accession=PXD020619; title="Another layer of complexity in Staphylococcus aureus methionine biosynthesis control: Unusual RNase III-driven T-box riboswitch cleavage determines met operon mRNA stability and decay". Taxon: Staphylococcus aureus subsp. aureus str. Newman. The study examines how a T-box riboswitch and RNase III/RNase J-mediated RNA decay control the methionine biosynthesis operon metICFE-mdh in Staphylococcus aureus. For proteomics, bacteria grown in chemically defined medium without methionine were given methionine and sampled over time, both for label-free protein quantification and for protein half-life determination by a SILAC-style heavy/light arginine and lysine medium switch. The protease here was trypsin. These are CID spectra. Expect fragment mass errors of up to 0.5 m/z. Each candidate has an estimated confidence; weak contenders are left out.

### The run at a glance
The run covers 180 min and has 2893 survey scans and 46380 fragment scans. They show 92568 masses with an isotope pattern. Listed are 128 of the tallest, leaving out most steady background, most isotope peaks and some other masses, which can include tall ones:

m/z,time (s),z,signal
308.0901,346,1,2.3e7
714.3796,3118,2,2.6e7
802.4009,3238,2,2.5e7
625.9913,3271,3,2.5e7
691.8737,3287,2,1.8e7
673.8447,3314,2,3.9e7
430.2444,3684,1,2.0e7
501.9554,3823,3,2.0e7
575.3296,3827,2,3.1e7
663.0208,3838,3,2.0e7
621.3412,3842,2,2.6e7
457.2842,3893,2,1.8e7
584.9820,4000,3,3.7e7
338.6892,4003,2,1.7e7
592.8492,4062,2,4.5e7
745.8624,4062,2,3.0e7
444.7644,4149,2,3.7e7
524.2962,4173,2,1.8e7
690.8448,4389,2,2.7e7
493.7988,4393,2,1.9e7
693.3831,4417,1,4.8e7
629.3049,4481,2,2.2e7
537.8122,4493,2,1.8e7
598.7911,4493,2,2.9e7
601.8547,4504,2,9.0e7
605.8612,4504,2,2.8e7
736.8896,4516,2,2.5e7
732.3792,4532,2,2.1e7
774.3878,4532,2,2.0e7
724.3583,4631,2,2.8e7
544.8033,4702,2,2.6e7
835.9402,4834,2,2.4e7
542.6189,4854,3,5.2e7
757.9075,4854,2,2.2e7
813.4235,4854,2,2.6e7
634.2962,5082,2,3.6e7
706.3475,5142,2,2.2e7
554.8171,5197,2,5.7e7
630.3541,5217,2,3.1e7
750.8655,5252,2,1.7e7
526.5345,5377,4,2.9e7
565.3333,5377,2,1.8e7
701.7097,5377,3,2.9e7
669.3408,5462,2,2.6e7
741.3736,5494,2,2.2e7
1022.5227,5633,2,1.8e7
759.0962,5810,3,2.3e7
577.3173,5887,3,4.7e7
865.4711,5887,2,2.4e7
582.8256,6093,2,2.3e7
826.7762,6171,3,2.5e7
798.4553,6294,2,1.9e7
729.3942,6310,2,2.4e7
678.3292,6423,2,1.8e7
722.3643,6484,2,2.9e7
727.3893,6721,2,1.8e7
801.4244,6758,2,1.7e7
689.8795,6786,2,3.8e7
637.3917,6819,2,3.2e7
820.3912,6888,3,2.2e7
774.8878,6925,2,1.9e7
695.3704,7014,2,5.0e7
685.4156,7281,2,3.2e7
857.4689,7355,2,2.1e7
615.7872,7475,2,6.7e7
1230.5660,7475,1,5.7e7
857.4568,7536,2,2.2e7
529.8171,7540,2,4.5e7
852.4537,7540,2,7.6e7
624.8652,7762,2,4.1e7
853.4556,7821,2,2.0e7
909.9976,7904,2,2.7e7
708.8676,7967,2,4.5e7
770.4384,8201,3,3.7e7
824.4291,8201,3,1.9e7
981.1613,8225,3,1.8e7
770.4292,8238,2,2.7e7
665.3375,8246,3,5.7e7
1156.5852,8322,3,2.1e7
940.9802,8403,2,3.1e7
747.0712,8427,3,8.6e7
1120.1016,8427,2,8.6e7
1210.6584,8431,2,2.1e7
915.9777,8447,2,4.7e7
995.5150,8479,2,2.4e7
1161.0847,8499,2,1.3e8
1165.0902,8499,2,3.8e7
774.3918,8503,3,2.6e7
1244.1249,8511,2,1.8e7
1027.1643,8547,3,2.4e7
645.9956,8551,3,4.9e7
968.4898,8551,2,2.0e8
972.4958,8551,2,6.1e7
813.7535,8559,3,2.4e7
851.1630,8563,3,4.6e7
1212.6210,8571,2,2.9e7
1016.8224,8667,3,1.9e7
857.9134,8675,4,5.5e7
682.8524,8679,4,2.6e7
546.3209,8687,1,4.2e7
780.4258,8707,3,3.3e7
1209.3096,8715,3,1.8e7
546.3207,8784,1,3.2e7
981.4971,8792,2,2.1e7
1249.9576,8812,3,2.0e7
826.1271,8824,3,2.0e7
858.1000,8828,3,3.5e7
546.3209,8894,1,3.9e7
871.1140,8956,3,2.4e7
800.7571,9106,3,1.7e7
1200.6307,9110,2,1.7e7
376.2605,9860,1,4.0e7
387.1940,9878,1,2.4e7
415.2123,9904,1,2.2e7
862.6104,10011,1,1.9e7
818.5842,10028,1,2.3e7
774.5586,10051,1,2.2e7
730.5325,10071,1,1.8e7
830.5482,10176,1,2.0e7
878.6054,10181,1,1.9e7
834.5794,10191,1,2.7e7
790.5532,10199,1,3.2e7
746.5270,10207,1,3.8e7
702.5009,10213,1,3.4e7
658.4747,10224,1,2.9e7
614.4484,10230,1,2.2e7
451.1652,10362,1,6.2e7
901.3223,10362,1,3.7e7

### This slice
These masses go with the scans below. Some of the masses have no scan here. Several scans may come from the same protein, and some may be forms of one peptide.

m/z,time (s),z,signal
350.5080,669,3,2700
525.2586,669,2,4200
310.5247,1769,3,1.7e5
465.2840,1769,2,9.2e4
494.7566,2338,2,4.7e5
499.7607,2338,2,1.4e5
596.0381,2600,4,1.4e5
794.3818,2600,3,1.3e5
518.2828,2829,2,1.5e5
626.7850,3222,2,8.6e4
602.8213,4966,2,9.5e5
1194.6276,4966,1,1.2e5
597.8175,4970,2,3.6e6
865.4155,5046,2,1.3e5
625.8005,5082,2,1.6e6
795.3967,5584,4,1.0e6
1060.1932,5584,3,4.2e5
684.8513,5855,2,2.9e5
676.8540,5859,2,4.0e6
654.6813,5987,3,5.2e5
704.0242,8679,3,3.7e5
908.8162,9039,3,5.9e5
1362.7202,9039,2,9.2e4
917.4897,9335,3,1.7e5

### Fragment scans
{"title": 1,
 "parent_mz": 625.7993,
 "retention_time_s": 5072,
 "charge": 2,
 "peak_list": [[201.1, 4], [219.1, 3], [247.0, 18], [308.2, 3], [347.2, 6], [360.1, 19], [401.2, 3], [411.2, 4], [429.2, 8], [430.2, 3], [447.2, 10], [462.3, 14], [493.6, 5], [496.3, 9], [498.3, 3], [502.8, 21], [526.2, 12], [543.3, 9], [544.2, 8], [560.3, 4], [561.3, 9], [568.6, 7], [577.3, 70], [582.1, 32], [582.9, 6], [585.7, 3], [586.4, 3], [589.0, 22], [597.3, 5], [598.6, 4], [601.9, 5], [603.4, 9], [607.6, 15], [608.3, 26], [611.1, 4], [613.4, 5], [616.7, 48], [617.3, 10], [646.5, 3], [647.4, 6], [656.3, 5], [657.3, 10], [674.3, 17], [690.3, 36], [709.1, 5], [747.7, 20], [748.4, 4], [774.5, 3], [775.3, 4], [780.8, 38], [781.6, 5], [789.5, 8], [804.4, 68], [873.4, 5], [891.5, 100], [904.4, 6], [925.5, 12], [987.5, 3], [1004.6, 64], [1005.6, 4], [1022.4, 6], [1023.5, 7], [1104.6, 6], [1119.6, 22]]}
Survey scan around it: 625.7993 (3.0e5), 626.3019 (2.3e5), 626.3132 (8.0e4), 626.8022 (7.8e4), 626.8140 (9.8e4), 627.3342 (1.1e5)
Assignment: MDLSNIDDTVK, probability 99%
From: D-3-phosphoglycerate dehydrogenase (serA, A0A0H3KDB7)
Fragment ions: 891.5 y_8; 577.3 y_5; 804.4 y_7; 1004.6 y_9; 616.7 precursor-H2O++; 690.3 y_6; 1119.6 y_10; 502.8 y_9++; 360.1 b_3; 247.0 b_2; 674.3 b_6; 462.3 y_4; 657.3 b_6-NH3; 447.2 b_4; 561.3 b_5; 543.3 b_5-H2O; 789.5 b_7; 429.2 b_4-H2O; 904.4 b_8; 347.2 y_3; 1104.6 b_10; 656.3 b_6-H2O; 873.4 y_8-H2O; 219.1 a_2

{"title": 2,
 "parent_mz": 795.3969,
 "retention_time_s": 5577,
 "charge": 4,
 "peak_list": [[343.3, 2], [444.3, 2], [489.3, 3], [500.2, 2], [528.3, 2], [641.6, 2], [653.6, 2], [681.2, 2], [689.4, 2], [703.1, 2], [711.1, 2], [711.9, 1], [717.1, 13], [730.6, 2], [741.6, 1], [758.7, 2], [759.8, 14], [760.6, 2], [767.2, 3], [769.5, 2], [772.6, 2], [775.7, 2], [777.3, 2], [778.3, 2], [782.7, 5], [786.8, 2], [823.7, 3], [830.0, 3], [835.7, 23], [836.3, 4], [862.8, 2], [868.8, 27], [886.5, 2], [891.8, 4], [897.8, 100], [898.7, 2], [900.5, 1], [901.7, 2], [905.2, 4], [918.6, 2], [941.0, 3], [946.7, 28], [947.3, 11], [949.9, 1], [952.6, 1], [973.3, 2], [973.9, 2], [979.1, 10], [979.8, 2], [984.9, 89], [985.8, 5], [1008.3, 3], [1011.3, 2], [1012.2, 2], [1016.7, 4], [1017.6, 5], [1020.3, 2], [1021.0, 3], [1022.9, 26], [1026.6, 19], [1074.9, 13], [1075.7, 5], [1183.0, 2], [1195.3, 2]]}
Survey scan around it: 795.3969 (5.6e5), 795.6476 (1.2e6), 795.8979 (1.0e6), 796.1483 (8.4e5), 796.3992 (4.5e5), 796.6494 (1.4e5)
Assignment: INNFSVDLKPNQYQIVSYHNDTPGMVGK, probability 99%
From: D-3-phosphoglycerate dehydrogenase (serA, A0A0H3KDB7)
Fragment ions: 897.8 y_24+++; 984.9 y_26+++; 946.7 y_25+++; 868.8 y_23+++; 1022.9 y_27+++; 835.7 y_22+++; 759.8 y_14++ or y_20+++; 1074.9 y_19++; 717.1 y_19+++; 905.2 y_16++; 823.7 y_15++; 489.3 b_4; 886.5 b_8-NH3

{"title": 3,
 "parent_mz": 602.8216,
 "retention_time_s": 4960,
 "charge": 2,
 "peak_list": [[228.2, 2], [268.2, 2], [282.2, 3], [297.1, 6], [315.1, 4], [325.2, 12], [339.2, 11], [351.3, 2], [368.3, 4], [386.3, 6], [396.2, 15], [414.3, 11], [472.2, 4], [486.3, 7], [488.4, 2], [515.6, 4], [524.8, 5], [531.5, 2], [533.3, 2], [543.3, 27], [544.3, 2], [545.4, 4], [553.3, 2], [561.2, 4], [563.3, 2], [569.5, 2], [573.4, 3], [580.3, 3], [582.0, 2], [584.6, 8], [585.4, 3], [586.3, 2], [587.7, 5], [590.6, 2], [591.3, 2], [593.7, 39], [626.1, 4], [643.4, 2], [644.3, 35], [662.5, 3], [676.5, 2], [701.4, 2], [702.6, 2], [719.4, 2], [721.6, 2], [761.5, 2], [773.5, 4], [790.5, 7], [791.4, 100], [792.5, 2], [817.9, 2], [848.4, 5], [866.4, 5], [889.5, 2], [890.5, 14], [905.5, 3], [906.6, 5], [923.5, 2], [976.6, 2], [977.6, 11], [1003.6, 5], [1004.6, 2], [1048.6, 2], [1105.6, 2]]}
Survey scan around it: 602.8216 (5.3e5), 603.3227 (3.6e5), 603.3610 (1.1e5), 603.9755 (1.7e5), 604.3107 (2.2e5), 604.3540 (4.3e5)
Assignment: VGASVFTGFGPR(+10.01), probability 99%
From: D-3-phosphoglycerate dehydrogenase (serA, A0A0H3KDB7)
Fragment ions: 791.4 y_7; 593.7 precursor-H2O++; 644.3 y_6; 543.3 y_5; 396.2 b_5-H2O; 890.5 y_8; 339.2 y_3; 977.6 y_9; 414.3 b_5; 486.3 y_4; 386.3 a_5; 297.1 b_4-H2O; 524.8 y_10++; 866.4 b_9; 848.4 b_9-H2O; 315.1 b_4; 561.2 b_6; 773.5 y_7-H2O; 282.2 y_2; 905.5 b_10-H2O; 662.5 b_7; 1105.6 y_11; 533.3 a_6; 553.3 y_11++; 719.4 b_8; 792.5 y_7 isotope; 923.5 b_10; 228.2 b_3; 701.4 b_8-H2O

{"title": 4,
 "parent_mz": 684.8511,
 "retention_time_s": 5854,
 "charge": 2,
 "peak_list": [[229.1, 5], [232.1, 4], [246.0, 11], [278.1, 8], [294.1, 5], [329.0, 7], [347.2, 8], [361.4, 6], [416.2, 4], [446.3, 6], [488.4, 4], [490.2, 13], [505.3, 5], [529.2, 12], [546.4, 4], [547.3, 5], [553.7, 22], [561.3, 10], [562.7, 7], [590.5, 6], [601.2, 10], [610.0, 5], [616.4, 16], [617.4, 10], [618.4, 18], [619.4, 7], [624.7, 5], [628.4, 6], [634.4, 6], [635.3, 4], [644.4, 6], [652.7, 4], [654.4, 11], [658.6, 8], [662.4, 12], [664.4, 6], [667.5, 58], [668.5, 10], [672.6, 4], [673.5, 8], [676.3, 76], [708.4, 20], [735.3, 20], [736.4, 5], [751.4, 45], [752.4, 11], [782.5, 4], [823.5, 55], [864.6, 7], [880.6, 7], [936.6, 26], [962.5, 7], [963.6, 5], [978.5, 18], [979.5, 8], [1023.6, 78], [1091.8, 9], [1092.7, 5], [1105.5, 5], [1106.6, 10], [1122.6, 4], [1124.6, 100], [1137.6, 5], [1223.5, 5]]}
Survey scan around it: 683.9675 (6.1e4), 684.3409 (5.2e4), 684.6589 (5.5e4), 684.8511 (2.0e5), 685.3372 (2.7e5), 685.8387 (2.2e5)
Assignment: YNINIASM(+15.99)TLGR, probability 99%
From: D-3-phosphoglycerate dehydrogenase (serA, A0A0H3KDB7)
Fragment ions: 676.3 precursor-H2O++; 751.4 y_7; 978.5 y_9; 618.4 b_5; 490.2 y_9++; 662.4 y_6-H2O; 752.4 y_7 isotope; 601.2 b_5-NH3; 1091.8 y_10; 278.1 b_2; 979.5 y_9 isotope; 619.4 b_5 isotope; 864.6 y_8; 446.3 y_4; 590.5 a_5; 505.3 b_4; 1092.7 y_10 isotope; 1137.6 b_10; 546.4 y_10++; 232.1 y_2; 488.4 b_4-NH3

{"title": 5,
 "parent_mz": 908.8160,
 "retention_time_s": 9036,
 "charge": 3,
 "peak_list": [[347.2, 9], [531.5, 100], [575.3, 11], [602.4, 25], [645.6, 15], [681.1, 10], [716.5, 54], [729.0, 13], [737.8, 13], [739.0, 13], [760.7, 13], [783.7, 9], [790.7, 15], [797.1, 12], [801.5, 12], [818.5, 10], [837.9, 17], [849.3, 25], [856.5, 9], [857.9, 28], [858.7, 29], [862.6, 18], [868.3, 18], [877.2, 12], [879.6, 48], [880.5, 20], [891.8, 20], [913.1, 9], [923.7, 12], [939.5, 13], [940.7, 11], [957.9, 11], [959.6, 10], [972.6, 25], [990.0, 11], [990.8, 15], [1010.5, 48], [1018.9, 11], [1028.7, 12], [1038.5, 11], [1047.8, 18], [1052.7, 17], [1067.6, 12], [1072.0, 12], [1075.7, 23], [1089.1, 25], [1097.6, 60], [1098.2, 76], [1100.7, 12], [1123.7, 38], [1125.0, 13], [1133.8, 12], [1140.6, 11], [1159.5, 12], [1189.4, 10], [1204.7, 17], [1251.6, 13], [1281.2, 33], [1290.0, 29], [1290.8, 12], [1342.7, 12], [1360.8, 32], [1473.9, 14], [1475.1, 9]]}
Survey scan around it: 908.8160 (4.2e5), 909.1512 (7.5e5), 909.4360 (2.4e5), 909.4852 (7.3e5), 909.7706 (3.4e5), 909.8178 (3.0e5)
Assignment: SFINLSQTVGELAIQLMYNAPSSIK, probability 99%
From: D-3-phosphoglycerate dehydrogenase (serA, A0A0H3KDB7)
Fragment ions: 531.5 y_5; 1097.6 b_20++; 716.5 y_7; 879.6 y_8; 1010.5 y_9; 1123.7 y_10; 1360.8 b_13; 1290.0 b_24++ or b_12; 602.4 y_6; 972.6 b_9-H2O; 849.3 b_16-H2O++; 1075.7 y_20++; 880.5 y_8 isotope; 891.8 b_8; 1047.8 b_10; 862.6 y_8-NH3; 868.3 y_16++; 990.8 b_9; 645.6 b_12++ or b_6-NH3; 790.7 b_7; 1473.9 b_14; 1251.6 y_11; 737.8 b_14++; 801.5 b_15++; 923.7 b_17++; 575.3 b_5; 1189.4 y_22++; 681.1 b_13++; 347.2 y_3; 1475.1 b_14 isotope

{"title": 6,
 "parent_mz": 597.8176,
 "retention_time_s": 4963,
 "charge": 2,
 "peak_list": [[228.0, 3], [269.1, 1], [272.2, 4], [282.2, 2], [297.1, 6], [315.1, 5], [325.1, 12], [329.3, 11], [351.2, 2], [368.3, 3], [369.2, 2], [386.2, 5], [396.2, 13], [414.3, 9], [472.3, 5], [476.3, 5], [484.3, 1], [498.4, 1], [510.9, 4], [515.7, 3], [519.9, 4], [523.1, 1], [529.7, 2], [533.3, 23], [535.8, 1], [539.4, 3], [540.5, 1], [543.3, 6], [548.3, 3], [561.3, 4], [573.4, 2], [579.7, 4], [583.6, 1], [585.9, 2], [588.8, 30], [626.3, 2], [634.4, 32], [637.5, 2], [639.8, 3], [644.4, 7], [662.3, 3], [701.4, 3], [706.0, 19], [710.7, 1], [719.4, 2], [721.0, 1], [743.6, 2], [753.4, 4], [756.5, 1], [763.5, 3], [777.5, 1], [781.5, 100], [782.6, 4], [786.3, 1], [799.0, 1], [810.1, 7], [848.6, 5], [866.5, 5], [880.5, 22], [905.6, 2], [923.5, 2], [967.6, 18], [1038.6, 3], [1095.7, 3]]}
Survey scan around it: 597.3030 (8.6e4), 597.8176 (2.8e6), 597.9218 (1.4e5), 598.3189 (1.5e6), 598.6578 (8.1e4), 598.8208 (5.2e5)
Against scan 3, the neutral mass is about 10.01 Da lighter. Recurring here: that scan's b_3, b_4, b_5, b_6, b_7, b_8, b_9 and b_10. Shifted by that mass: scan 3's y_2 to 272.2, y_3 to 329.3, y_4 to 476.3, y_5 to 533.3, y_6 to 634.4.
Assignment: VGASVFTGFGPR, probability 99%
From: D-3-phosphoglycerate dehydrogenase (serA, A0A0H3KDB7)
Fragment ions: 781.5 y_7; 634.4 y_6; 588.8 precursor-H2O++; 533.3 y_5; 880.5 y_8; 967.6 y_9; 396.2 b_5-H2O; 329.3 y_3; 414.3 b_5; 644.4 b_7-H2O; 297.1 b_4-H2O; 543.3 b_6-H2O; 866.5 b_9; 386.2 a_5; 848.6 b_9-H2O; 315.1 b_4; 476.3 y_4; 519.9 y_10++; 561.3 b_6; 782.6 y_7 isotope; 272.2 y_2; 763.5 y_7-H2O; 548.3 y_11++; 1038.6 y_10; 701.4 b_8-H2O; 228.0 b_3; 1095.7 y_11; 662.3 b_7; 923.5 b_10; 719.4 b_8

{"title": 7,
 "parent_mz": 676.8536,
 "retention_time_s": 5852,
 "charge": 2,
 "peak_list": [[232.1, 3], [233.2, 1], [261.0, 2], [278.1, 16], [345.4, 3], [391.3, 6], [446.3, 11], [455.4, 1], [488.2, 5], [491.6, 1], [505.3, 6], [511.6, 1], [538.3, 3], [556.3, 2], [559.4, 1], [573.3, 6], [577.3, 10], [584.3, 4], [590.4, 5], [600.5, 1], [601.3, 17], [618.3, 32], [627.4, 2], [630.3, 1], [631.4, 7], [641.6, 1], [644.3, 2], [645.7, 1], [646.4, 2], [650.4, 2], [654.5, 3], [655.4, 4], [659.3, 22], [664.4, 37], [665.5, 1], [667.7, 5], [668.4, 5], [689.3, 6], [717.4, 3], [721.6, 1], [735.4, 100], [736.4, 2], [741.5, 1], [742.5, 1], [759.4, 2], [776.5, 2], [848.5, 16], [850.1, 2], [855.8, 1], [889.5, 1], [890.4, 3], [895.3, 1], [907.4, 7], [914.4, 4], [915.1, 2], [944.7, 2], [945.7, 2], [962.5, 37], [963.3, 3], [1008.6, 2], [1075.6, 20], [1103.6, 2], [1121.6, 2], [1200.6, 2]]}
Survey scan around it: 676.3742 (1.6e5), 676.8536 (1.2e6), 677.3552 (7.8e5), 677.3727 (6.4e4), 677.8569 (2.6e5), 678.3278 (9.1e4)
Compared with scan 4, this peptide measures about 15.99 Da lighter. Recurring here: scan 4's b_2, b_4, b_5, y_2 and y_4. Shifted by that mass: that scan's b_10 to 1121.6, y_7 to 735.4, y_8 to 848.5, y_9 to 962.5, y_10 to 1075.6.
Assignment: YNINIASMTLGR, probability 99%
From: D-3-phosphoglycerate dehydrogenase (serA, A0A0H3KDB7)
Fragment ions: 735.4 y_7; 962.5 y_9; 664.4 y_6; 618.3 b_5; 1075.6 y_10; 601.3 b_5-NH3; 848.5 y_8; 278.1 b_2; 446.3 y_4; 577.3 y_5; 907.4 b_8; 505.3 b_4; 391.3 b_3; 689.3 b_6; 590.4 a_5; 488.2 b_4-NH3; 717.4 y_7-H2O; 345.4 y_3; 232.1 y_2; 890.4 b_8-NH3; 538.3 y_10++; 1103.6 b_10-H2O; 1121.6 b_10; 776.5 b_7; 759.4 b_7-NH3; 736.4 y_7 isotope; 665.5 y_6 isotope

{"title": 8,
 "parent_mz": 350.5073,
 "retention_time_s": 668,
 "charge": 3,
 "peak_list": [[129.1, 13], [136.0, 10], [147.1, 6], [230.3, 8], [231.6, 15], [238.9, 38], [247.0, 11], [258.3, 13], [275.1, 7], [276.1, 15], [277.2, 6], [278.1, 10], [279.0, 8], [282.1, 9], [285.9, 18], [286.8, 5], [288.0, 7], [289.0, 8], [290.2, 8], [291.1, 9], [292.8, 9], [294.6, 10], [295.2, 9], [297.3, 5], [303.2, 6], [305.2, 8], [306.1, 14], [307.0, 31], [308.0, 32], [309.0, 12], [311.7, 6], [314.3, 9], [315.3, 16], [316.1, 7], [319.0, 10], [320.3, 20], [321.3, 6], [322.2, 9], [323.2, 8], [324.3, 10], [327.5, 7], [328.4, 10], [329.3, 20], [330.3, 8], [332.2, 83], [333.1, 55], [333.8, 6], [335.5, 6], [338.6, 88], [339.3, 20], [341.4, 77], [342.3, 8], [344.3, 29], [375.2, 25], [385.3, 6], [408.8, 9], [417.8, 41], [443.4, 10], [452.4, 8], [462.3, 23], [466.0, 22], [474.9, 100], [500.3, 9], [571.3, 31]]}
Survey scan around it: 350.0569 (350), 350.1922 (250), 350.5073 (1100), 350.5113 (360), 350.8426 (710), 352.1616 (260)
Assignment: TNKDESVEK, probability 99%
From: Protein GrpE (grpE, A6QHC4)
Fragment ions: 474.9 y_8++; 338.6 b_6++; 417.8 y_7++; 344.3 b_3; 375.2 y_3; 462.3 y_4; 231.6 y_4++; 276.1 y_2; 129.1 y_1-H2O; 294.6 b_5++; 230.3 b_4++; 452.4 b_8++; 147.1 y_1

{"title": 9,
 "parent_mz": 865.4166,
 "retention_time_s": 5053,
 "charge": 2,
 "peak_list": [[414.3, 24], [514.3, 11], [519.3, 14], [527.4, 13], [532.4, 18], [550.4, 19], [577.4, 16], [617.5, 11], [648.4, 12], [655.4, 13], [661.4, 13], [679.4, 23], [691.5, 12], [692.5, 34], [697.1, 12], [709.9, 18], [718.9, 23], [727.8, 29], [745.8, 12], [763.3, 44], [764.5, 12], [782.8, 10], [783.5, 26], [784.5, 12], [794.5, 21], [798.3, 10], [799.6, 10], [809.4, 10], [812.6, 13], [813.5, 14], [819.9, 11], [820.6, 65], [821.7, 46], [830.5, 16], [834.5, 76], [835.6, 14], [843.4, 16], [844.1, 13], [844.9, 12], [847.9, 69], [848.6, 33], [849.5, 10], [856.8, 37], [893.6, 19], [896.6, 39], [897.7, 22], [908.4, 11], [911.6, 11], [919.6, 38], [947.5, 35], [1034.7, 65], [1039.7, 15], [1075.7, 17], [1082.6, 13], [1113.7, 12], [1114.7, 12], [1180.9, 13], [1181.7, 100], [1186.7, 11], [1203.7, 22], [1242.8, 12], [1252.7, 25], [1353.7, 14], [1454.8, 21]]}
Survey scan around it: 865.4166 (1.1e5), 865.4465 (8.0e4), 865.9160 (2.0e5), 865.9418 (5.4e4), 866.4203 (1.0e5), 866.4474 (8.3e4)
Assignment: (+57.02)-INELQQLADENEEK, probability 70%
From: Protein GrpE (grpE, A6QHC4), if the peptide is right
Fragment ions: 834.5 y_7; 763.3 y_6; 896.6 b_7; 856.8 precursor-H2O++; 947.5 y_8; 783.5 b_6; 414.3 b_3; 897.7 b_7 isotope; 1203.7 y_10; 1454.8 b_12; 1075.7 y_9; 835.6 y_7 isotope; 519.3 y_4; 1082.6 b_9; 527.4 b_4; 655.4 b_5; 764.5 y_6 isotope; 784.5 b_6 isotope; 648.4 y_5

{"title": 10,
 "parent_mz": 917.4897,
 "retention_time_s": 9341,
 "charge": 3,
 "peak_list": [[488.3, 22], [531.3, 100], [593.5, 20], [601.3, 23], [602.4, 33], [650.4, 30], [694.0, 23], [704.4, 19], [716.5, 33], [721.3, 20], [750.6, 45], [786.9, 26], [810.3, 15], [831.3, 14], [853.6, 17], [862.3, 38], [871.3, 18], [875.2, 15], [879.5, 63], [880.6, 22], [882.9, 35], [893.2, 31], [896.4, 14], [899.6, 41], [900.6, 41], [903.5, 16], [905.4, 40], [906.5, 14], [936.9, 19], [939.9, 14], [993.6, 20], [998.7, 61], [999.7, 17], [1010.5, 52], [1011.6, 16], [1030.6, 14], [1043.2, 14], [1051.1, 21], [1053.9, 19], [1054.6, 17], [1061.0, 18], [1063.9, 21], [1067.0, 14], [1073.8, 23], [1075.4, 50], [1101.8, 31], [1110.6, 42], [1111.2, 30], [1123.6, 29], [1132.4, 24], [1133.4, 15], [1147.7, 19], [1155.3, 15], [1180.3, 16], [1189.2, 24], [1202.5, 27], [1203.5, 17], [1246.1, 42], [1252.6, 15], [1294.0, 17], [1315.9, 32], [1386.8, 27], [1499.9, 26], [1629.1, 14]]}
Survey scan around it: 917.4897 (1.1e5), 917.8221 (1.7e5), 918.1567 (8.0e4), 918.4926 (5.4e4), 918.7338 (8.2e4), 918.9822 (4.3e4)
Compared with scan 5, the neutral mass is about 26.02 Da heavier. Shared peaks include scan 5's y_5, y_6, y_7, y_8, y_9, y_10 and y_22++. Shifted by that mass, divided by the ion's charge: that scan's b_5 to 601.3, b_10 to 1073.8, b_13 to 1386.8, b_13++ to 694.0, b_14 to 1499.9.
Assignment: (+26.02)-SFINLSQTVGELAIQLMYNAPSSIK, probability 80%
From: D-3-phosphoglycerate dehydrogenase (serA, A0A0H3KDB7), if the peptide is right
Fragment ions: 531.3 y_5; 879.5 y_8; 1010.5 y_9; 1075.4 b_19++ or y_20++; 750.6 b_14++; 1246.1 y_23++ or b_23++; 1110.6 b_20++; 899.6 b_8-H2O; 862.3 b_16-H2O++; 716.5 y_7; 602.4 y_6; 1101.8 b_20-H2O++; 1123.6 y_10; 1386.8 b_13; 1499.9 b_14; 1189.2 y_22++; 1132.4 y_21++; 1073.8 b_10; 601.3 b_5; 694.0 b_13++; 488.3 b_4; 880.6 y_8 isotope; 993.6 y_9-NH3; 871.3 b_16++; 1011.6 y_9 isotope; 1180.3 y_22-H2O++

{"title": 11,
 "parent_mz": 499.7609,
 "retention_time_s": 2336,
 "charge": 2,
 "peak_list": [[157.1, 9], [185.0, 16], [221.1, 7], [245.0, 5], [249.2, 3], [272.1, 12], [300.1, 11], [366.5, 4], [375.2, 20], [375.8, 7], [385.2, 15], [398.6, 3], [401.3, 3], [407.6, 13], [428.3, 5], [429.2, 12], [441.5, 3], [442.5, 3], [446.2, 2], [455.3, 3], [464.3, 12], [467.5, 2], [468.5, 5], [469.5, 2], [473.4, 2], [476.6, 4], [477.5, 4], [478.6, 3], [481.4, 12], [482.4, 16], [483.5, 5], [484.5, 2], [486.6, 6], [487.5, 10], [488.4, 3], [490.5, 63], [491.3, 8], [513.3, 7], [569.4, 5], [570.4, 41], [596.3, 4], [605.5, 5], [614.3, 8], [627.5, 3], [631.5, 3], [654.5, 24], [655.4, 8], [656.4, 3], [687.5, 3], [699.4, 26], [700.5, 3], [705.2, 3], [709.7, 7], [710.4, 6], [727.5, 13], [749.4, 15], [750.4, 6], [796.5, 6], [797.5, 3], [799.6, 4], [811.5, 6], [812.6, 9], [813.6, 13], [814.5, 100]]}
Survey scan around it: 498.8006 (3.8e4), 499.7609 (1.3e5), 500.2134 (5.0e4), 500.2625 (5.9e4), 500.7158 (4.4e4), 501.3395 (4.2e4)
Assignment: ALDEGQISR(+10.01), probability 99%
From: D-3-phosphoglycerate dehydrogenase (serA, A0A0H3KDB7)
Fragment ions: 814.5 y_7; 490.5 precursor-H2O++; 570.4 y_5; 699.4 y_6; 185.0 y_1 or b_2; 385.2 y_3; 407.6 y_7++; 727.5 b_7; 272.1 y_2 or a_3; 429.2 b_4; 464.3 y_8++; 300.1 b_3; 157.1 a_2; 614.3 b_6; 513.3 y_4; 710.4 b_7-NH3; 596.3 b_6-H2O; 700.5 y_6 isotope

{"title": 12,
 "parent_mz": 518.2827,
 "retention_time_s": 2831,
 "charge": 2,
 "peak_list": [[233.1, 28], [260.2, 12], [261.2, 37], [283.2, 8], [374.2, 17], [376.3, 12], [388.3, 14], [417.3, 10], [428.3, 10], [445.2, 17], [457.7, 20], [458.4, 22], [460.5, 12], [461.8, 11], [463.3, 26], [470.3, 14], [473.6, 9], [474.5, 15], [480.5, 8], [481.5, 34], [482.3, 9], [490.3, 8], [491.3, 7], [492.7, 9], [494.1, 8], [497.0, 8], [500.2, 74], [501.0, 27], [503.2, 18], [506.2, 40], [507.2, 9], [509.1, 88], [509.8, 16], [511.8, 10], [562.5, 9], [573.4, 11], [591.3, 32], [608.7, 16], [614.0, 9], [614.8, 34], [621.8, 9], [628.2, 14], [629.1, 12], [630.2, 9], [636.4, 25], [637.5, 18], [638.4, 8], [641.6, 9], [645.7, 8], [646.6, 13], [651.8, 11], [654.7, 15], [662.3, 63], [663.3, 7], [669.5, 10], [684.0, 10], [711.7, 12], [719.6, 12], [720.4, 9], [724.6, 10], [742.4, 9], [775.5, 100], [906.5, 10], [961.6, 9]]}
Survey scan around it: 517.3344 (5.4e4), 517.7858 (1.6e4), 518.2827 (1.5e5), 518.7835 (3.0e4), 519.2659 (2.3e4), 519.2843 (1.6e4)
Assignment: IFLAQSGGSR, probability 99%
From: Sau1hsdS1 (B0FFT6)
Fragment ions: 775.5 y_8; 509.1 precursor-H2O++; 662.3 y_7; 261.2 b_2; 591.3 y_6; 233.1 a_2; 463.3 y_5; 445.2 b_4 or y_5-H2O; 374.2 b_3; 388.3 y_8++; 376.3 y_4; 573.4 b_5; 417.3 a_4; 663.3 y_7 isotope

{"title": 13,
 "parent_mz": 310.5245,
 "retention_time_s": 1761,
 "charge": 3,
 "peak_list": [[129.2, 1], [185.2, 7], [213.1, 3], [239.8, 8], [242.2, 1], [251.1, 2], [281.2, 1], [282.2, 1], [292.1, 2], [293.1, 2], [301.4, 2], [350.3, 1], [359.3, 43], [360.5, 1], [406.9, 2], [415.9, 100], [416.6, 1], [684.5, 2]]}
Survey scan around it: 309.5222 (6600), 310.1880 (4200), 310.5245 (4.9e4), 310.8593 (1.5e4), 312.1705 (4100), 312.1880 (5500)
Assignment: VLRPSMVK, probability 99%
From: Protein GrpE (grpE, A6QHC4)
Fragment ions: 415.9 y_7++; 359.3 y_6++; 239.8 y_6+++; 213.1 b_2; 406.9 y_7-H2O++; 684.5 b_6

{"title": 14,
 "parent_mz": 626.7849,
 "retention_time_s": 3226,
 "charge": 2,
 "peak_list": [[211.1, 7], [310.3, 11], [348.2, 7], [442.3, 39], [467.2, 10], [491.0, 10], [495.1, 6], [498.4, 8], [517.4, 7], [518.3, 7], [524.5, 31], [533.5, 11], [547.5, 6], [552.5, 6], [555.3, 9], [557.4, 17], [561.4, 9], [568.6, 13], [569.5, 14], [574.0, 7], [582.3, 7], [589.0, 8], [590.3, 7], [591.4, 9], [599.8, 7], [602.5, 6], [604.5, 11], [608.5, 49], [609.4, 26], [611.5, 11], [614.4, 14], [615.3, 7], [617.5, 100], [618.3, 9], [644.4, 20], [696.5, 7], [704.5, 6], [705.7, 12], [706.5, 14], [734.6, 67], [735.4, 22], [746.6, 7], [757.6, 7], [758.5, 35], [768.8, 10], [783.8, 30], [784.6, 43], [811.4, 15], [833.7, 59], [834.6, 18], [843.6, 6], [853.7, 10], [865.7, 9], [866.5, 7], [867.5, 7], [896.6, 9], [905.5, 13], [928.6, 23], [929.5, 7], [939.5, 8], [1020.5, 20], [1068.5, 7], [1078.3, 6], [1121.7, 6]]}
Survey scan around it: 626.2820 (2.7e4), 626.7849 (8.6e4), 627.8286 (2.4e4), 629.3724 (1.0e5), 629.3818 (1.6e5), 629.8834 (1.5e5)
Assignment: MTDFNSDPAVR, probability 99%
From: GTPase Obg (obg, A6QHI6)
Fragment ions: 617.5 precursor-H2O++; 442.3 y_4; 758.5 y_7; 1020.5 y_9; 644.4 y_6; 557.4 y_5; 811.4 b_7; 905.5 y_8; 467.2 a_4; 561.4 y_10++; 348.2 b_3; 696.5 b_6; 495.1 b_4; 1121.7 y_10; 552.5 y_10-H2O++

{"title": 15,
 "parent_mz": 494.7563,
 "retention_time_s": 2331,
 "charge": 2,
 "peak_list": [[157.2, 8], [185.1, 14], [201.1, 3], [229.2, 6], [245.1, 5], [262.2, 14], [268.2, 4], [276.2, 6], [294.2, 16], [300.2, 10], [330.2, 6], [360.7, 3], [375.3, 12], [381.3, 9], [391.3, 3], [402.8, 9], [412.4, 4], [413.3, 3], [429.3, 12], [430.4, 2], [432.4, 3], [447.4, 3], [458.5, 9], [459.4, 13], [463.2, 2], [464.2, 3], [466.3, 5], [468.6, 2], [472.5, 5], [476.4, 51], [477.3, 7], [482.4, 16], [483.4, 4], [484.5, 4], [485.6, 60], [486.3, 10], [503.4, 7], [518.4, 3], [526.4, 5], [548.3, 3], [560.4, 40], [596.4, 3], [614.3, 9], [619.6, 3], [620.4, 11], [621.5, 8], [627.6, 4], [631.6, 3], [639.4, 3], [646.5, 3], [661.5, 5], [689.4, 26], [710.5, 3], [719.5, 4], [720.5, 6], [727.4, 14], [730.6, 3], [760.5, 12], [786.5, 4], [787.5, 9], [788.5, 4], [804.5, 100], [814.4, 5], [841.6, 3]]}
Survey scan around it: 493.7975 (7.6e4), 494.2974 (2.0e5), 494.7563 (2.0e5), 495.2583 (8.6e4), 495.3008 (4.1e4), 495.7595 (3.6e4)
Compared with scan 11, this peptide measures about 10.01 Da lighter. Shared peaks include scan 11's b_3, b_4, b_6 and b_7. Shifted by that mass: scan 11's y_3 to 375.3, y_4 to 503.4, y_5 to 560.4, y_6 to 689.4, y_7 to 804.5.
Assignment: ALDEGQISR, probability 99%
From: D-3-phosphoglycerate dehydrogenase (serA, A0A0H3KDB7)
Fragment ions: 804.5 y_7; 485.6 precursor-H2O++; 560.4 y_5; 689.4 y_6; 262.2 y_2; 185.1 b_2; 727.4 b_7; 459.4 y_8++; 429.3 b_4; 375.3 y_3; 300.2 b_3; 402.8 y_7++; 614.3 b_6; 787.5 y_7-NH3; 503.4 y_4; 245.1 y_2-NH3; 814.4 b_8; 788.5 y_7-NH3 isotope; 596.4 b_6-H2O; 430.4 b_4 isotope

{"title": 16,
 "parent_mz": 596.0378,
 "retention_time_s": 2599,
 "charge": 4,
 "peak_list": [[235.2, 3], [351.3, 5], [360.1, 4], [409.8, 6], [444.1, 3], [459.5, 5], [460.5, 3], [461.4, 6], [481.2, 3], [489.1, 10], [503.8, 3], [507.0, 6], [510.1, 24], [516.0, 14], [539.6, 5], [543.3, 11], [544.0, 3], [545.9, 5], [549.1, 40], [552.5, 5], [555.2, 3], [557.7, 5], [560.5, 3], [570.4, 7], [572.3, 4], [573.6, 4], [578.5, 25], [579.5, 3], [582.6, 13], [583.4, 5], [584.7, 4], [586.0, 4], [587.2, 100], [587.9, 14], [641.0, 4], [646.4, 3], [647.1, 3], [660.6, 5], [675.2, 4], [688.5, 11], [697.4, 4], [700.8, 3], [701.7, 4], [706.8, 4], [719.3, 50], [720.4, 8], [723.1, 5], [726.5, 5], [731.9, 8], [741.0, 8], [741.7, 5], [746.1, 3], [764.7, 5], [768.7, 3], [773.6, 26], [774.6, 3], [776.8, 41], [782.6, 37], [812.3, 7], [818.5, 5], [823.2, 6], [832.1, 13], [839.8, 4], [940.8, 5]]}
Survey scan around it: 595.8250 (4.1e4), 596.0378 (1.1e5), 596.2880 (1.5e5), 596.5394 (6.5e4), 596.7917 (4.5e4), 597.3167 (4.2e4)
Assignment: TNKDESVEKNTESTVEETNVK, probability 99%
From: Protein GrpE (grpE, A6QHC4)
Fragment ions: 719.3 y_6; 782.6 b_14++; 773.6 b_14-H2O++; 832.1 b_15++; 688.5 b_12++; 731.9 b_13++; 720.4 y_6 isotope; 461.4 y_4; 818.5 y_7; 572.3 y_5-H2O; 675.2 b_6

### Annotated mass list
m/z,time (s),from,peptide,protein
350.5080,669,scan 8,TNKDESVEK,grpE
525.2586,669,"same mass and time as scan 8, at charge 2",TNKDESVEK,grpE
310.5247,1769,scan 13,VLRPSMVK,grpE
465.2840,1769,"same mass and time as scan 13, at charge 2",VLRPSMVK,grpE
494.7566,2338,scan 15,ALDEGQISR,serA
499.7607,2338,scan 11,ALDEGQISR(+10.01),serA
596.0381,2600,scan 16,TNKDESVEKNTESTVEETNVK,grpE
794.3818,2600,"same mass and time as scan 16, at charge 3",TNKDESVEKNTESTVEETNVK,grpE
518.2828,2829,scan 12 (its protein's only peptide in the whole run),IFLAQSGGSR,Sau1hsdS1 (B0FFT6) (rests on one peptide)
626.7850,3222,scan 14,MTDFNSDPAVR,obg
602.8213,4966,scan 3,VGASVFTGFGPR(+10.01),serA
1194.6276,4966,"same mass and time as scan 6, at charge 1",VGASVFTGFGPR,serA
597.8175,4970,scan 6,VGASVFTGFGPR,serA
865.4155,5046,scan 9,(+57.02)-INELQQLADENEEK (uncertain),"grpE, if the peptide is right"
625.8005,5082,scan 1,MDLSNIDDTVK,serA
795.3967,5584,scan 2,INNFSVDLKPNQYQIVSYHNDTPGMVGK,serA
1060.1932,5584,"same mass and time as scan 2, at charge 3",INNFSVDLKPNQYQIVSYHNDTPGMVGK,serA
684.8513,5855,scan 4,YNINIASM(+15.99)TLGR,serA
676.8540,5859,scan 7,YNINIASMTLGR,serA
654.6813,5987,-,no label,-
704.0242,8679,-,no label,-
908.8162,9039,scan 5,SFINLSQTVGELAIQLMYNAPSSIK,serA
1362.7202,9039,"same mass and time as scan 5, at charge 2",SFINLSQTVGELAIQLMYNAPSSIK,serA
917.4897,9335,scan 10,(+26.02)-SFINLSQTVGELAIQLMYNAPSSIK (uncertain),"serA, if the peptide is right"

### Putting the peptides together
- Scans 1, 2, 3, 4, 5, 6, 7, 11 and 15: 6 peptides of D-3-phosphoglycerate dehydrogenase (serA, A0A0H3KDB7). These scans cover residues 246-254, 319-354, 430-441, 445-472 and 480-491 of its 534 residues. Scan 10 may belong here too.
- Scans 8, 13 and 16: 3 peptides of Protein GrpE (grpE, A6QHC4). These scans cover residues 2-22 and 198-205 of its 208 residues. Scan 9 may belong here too.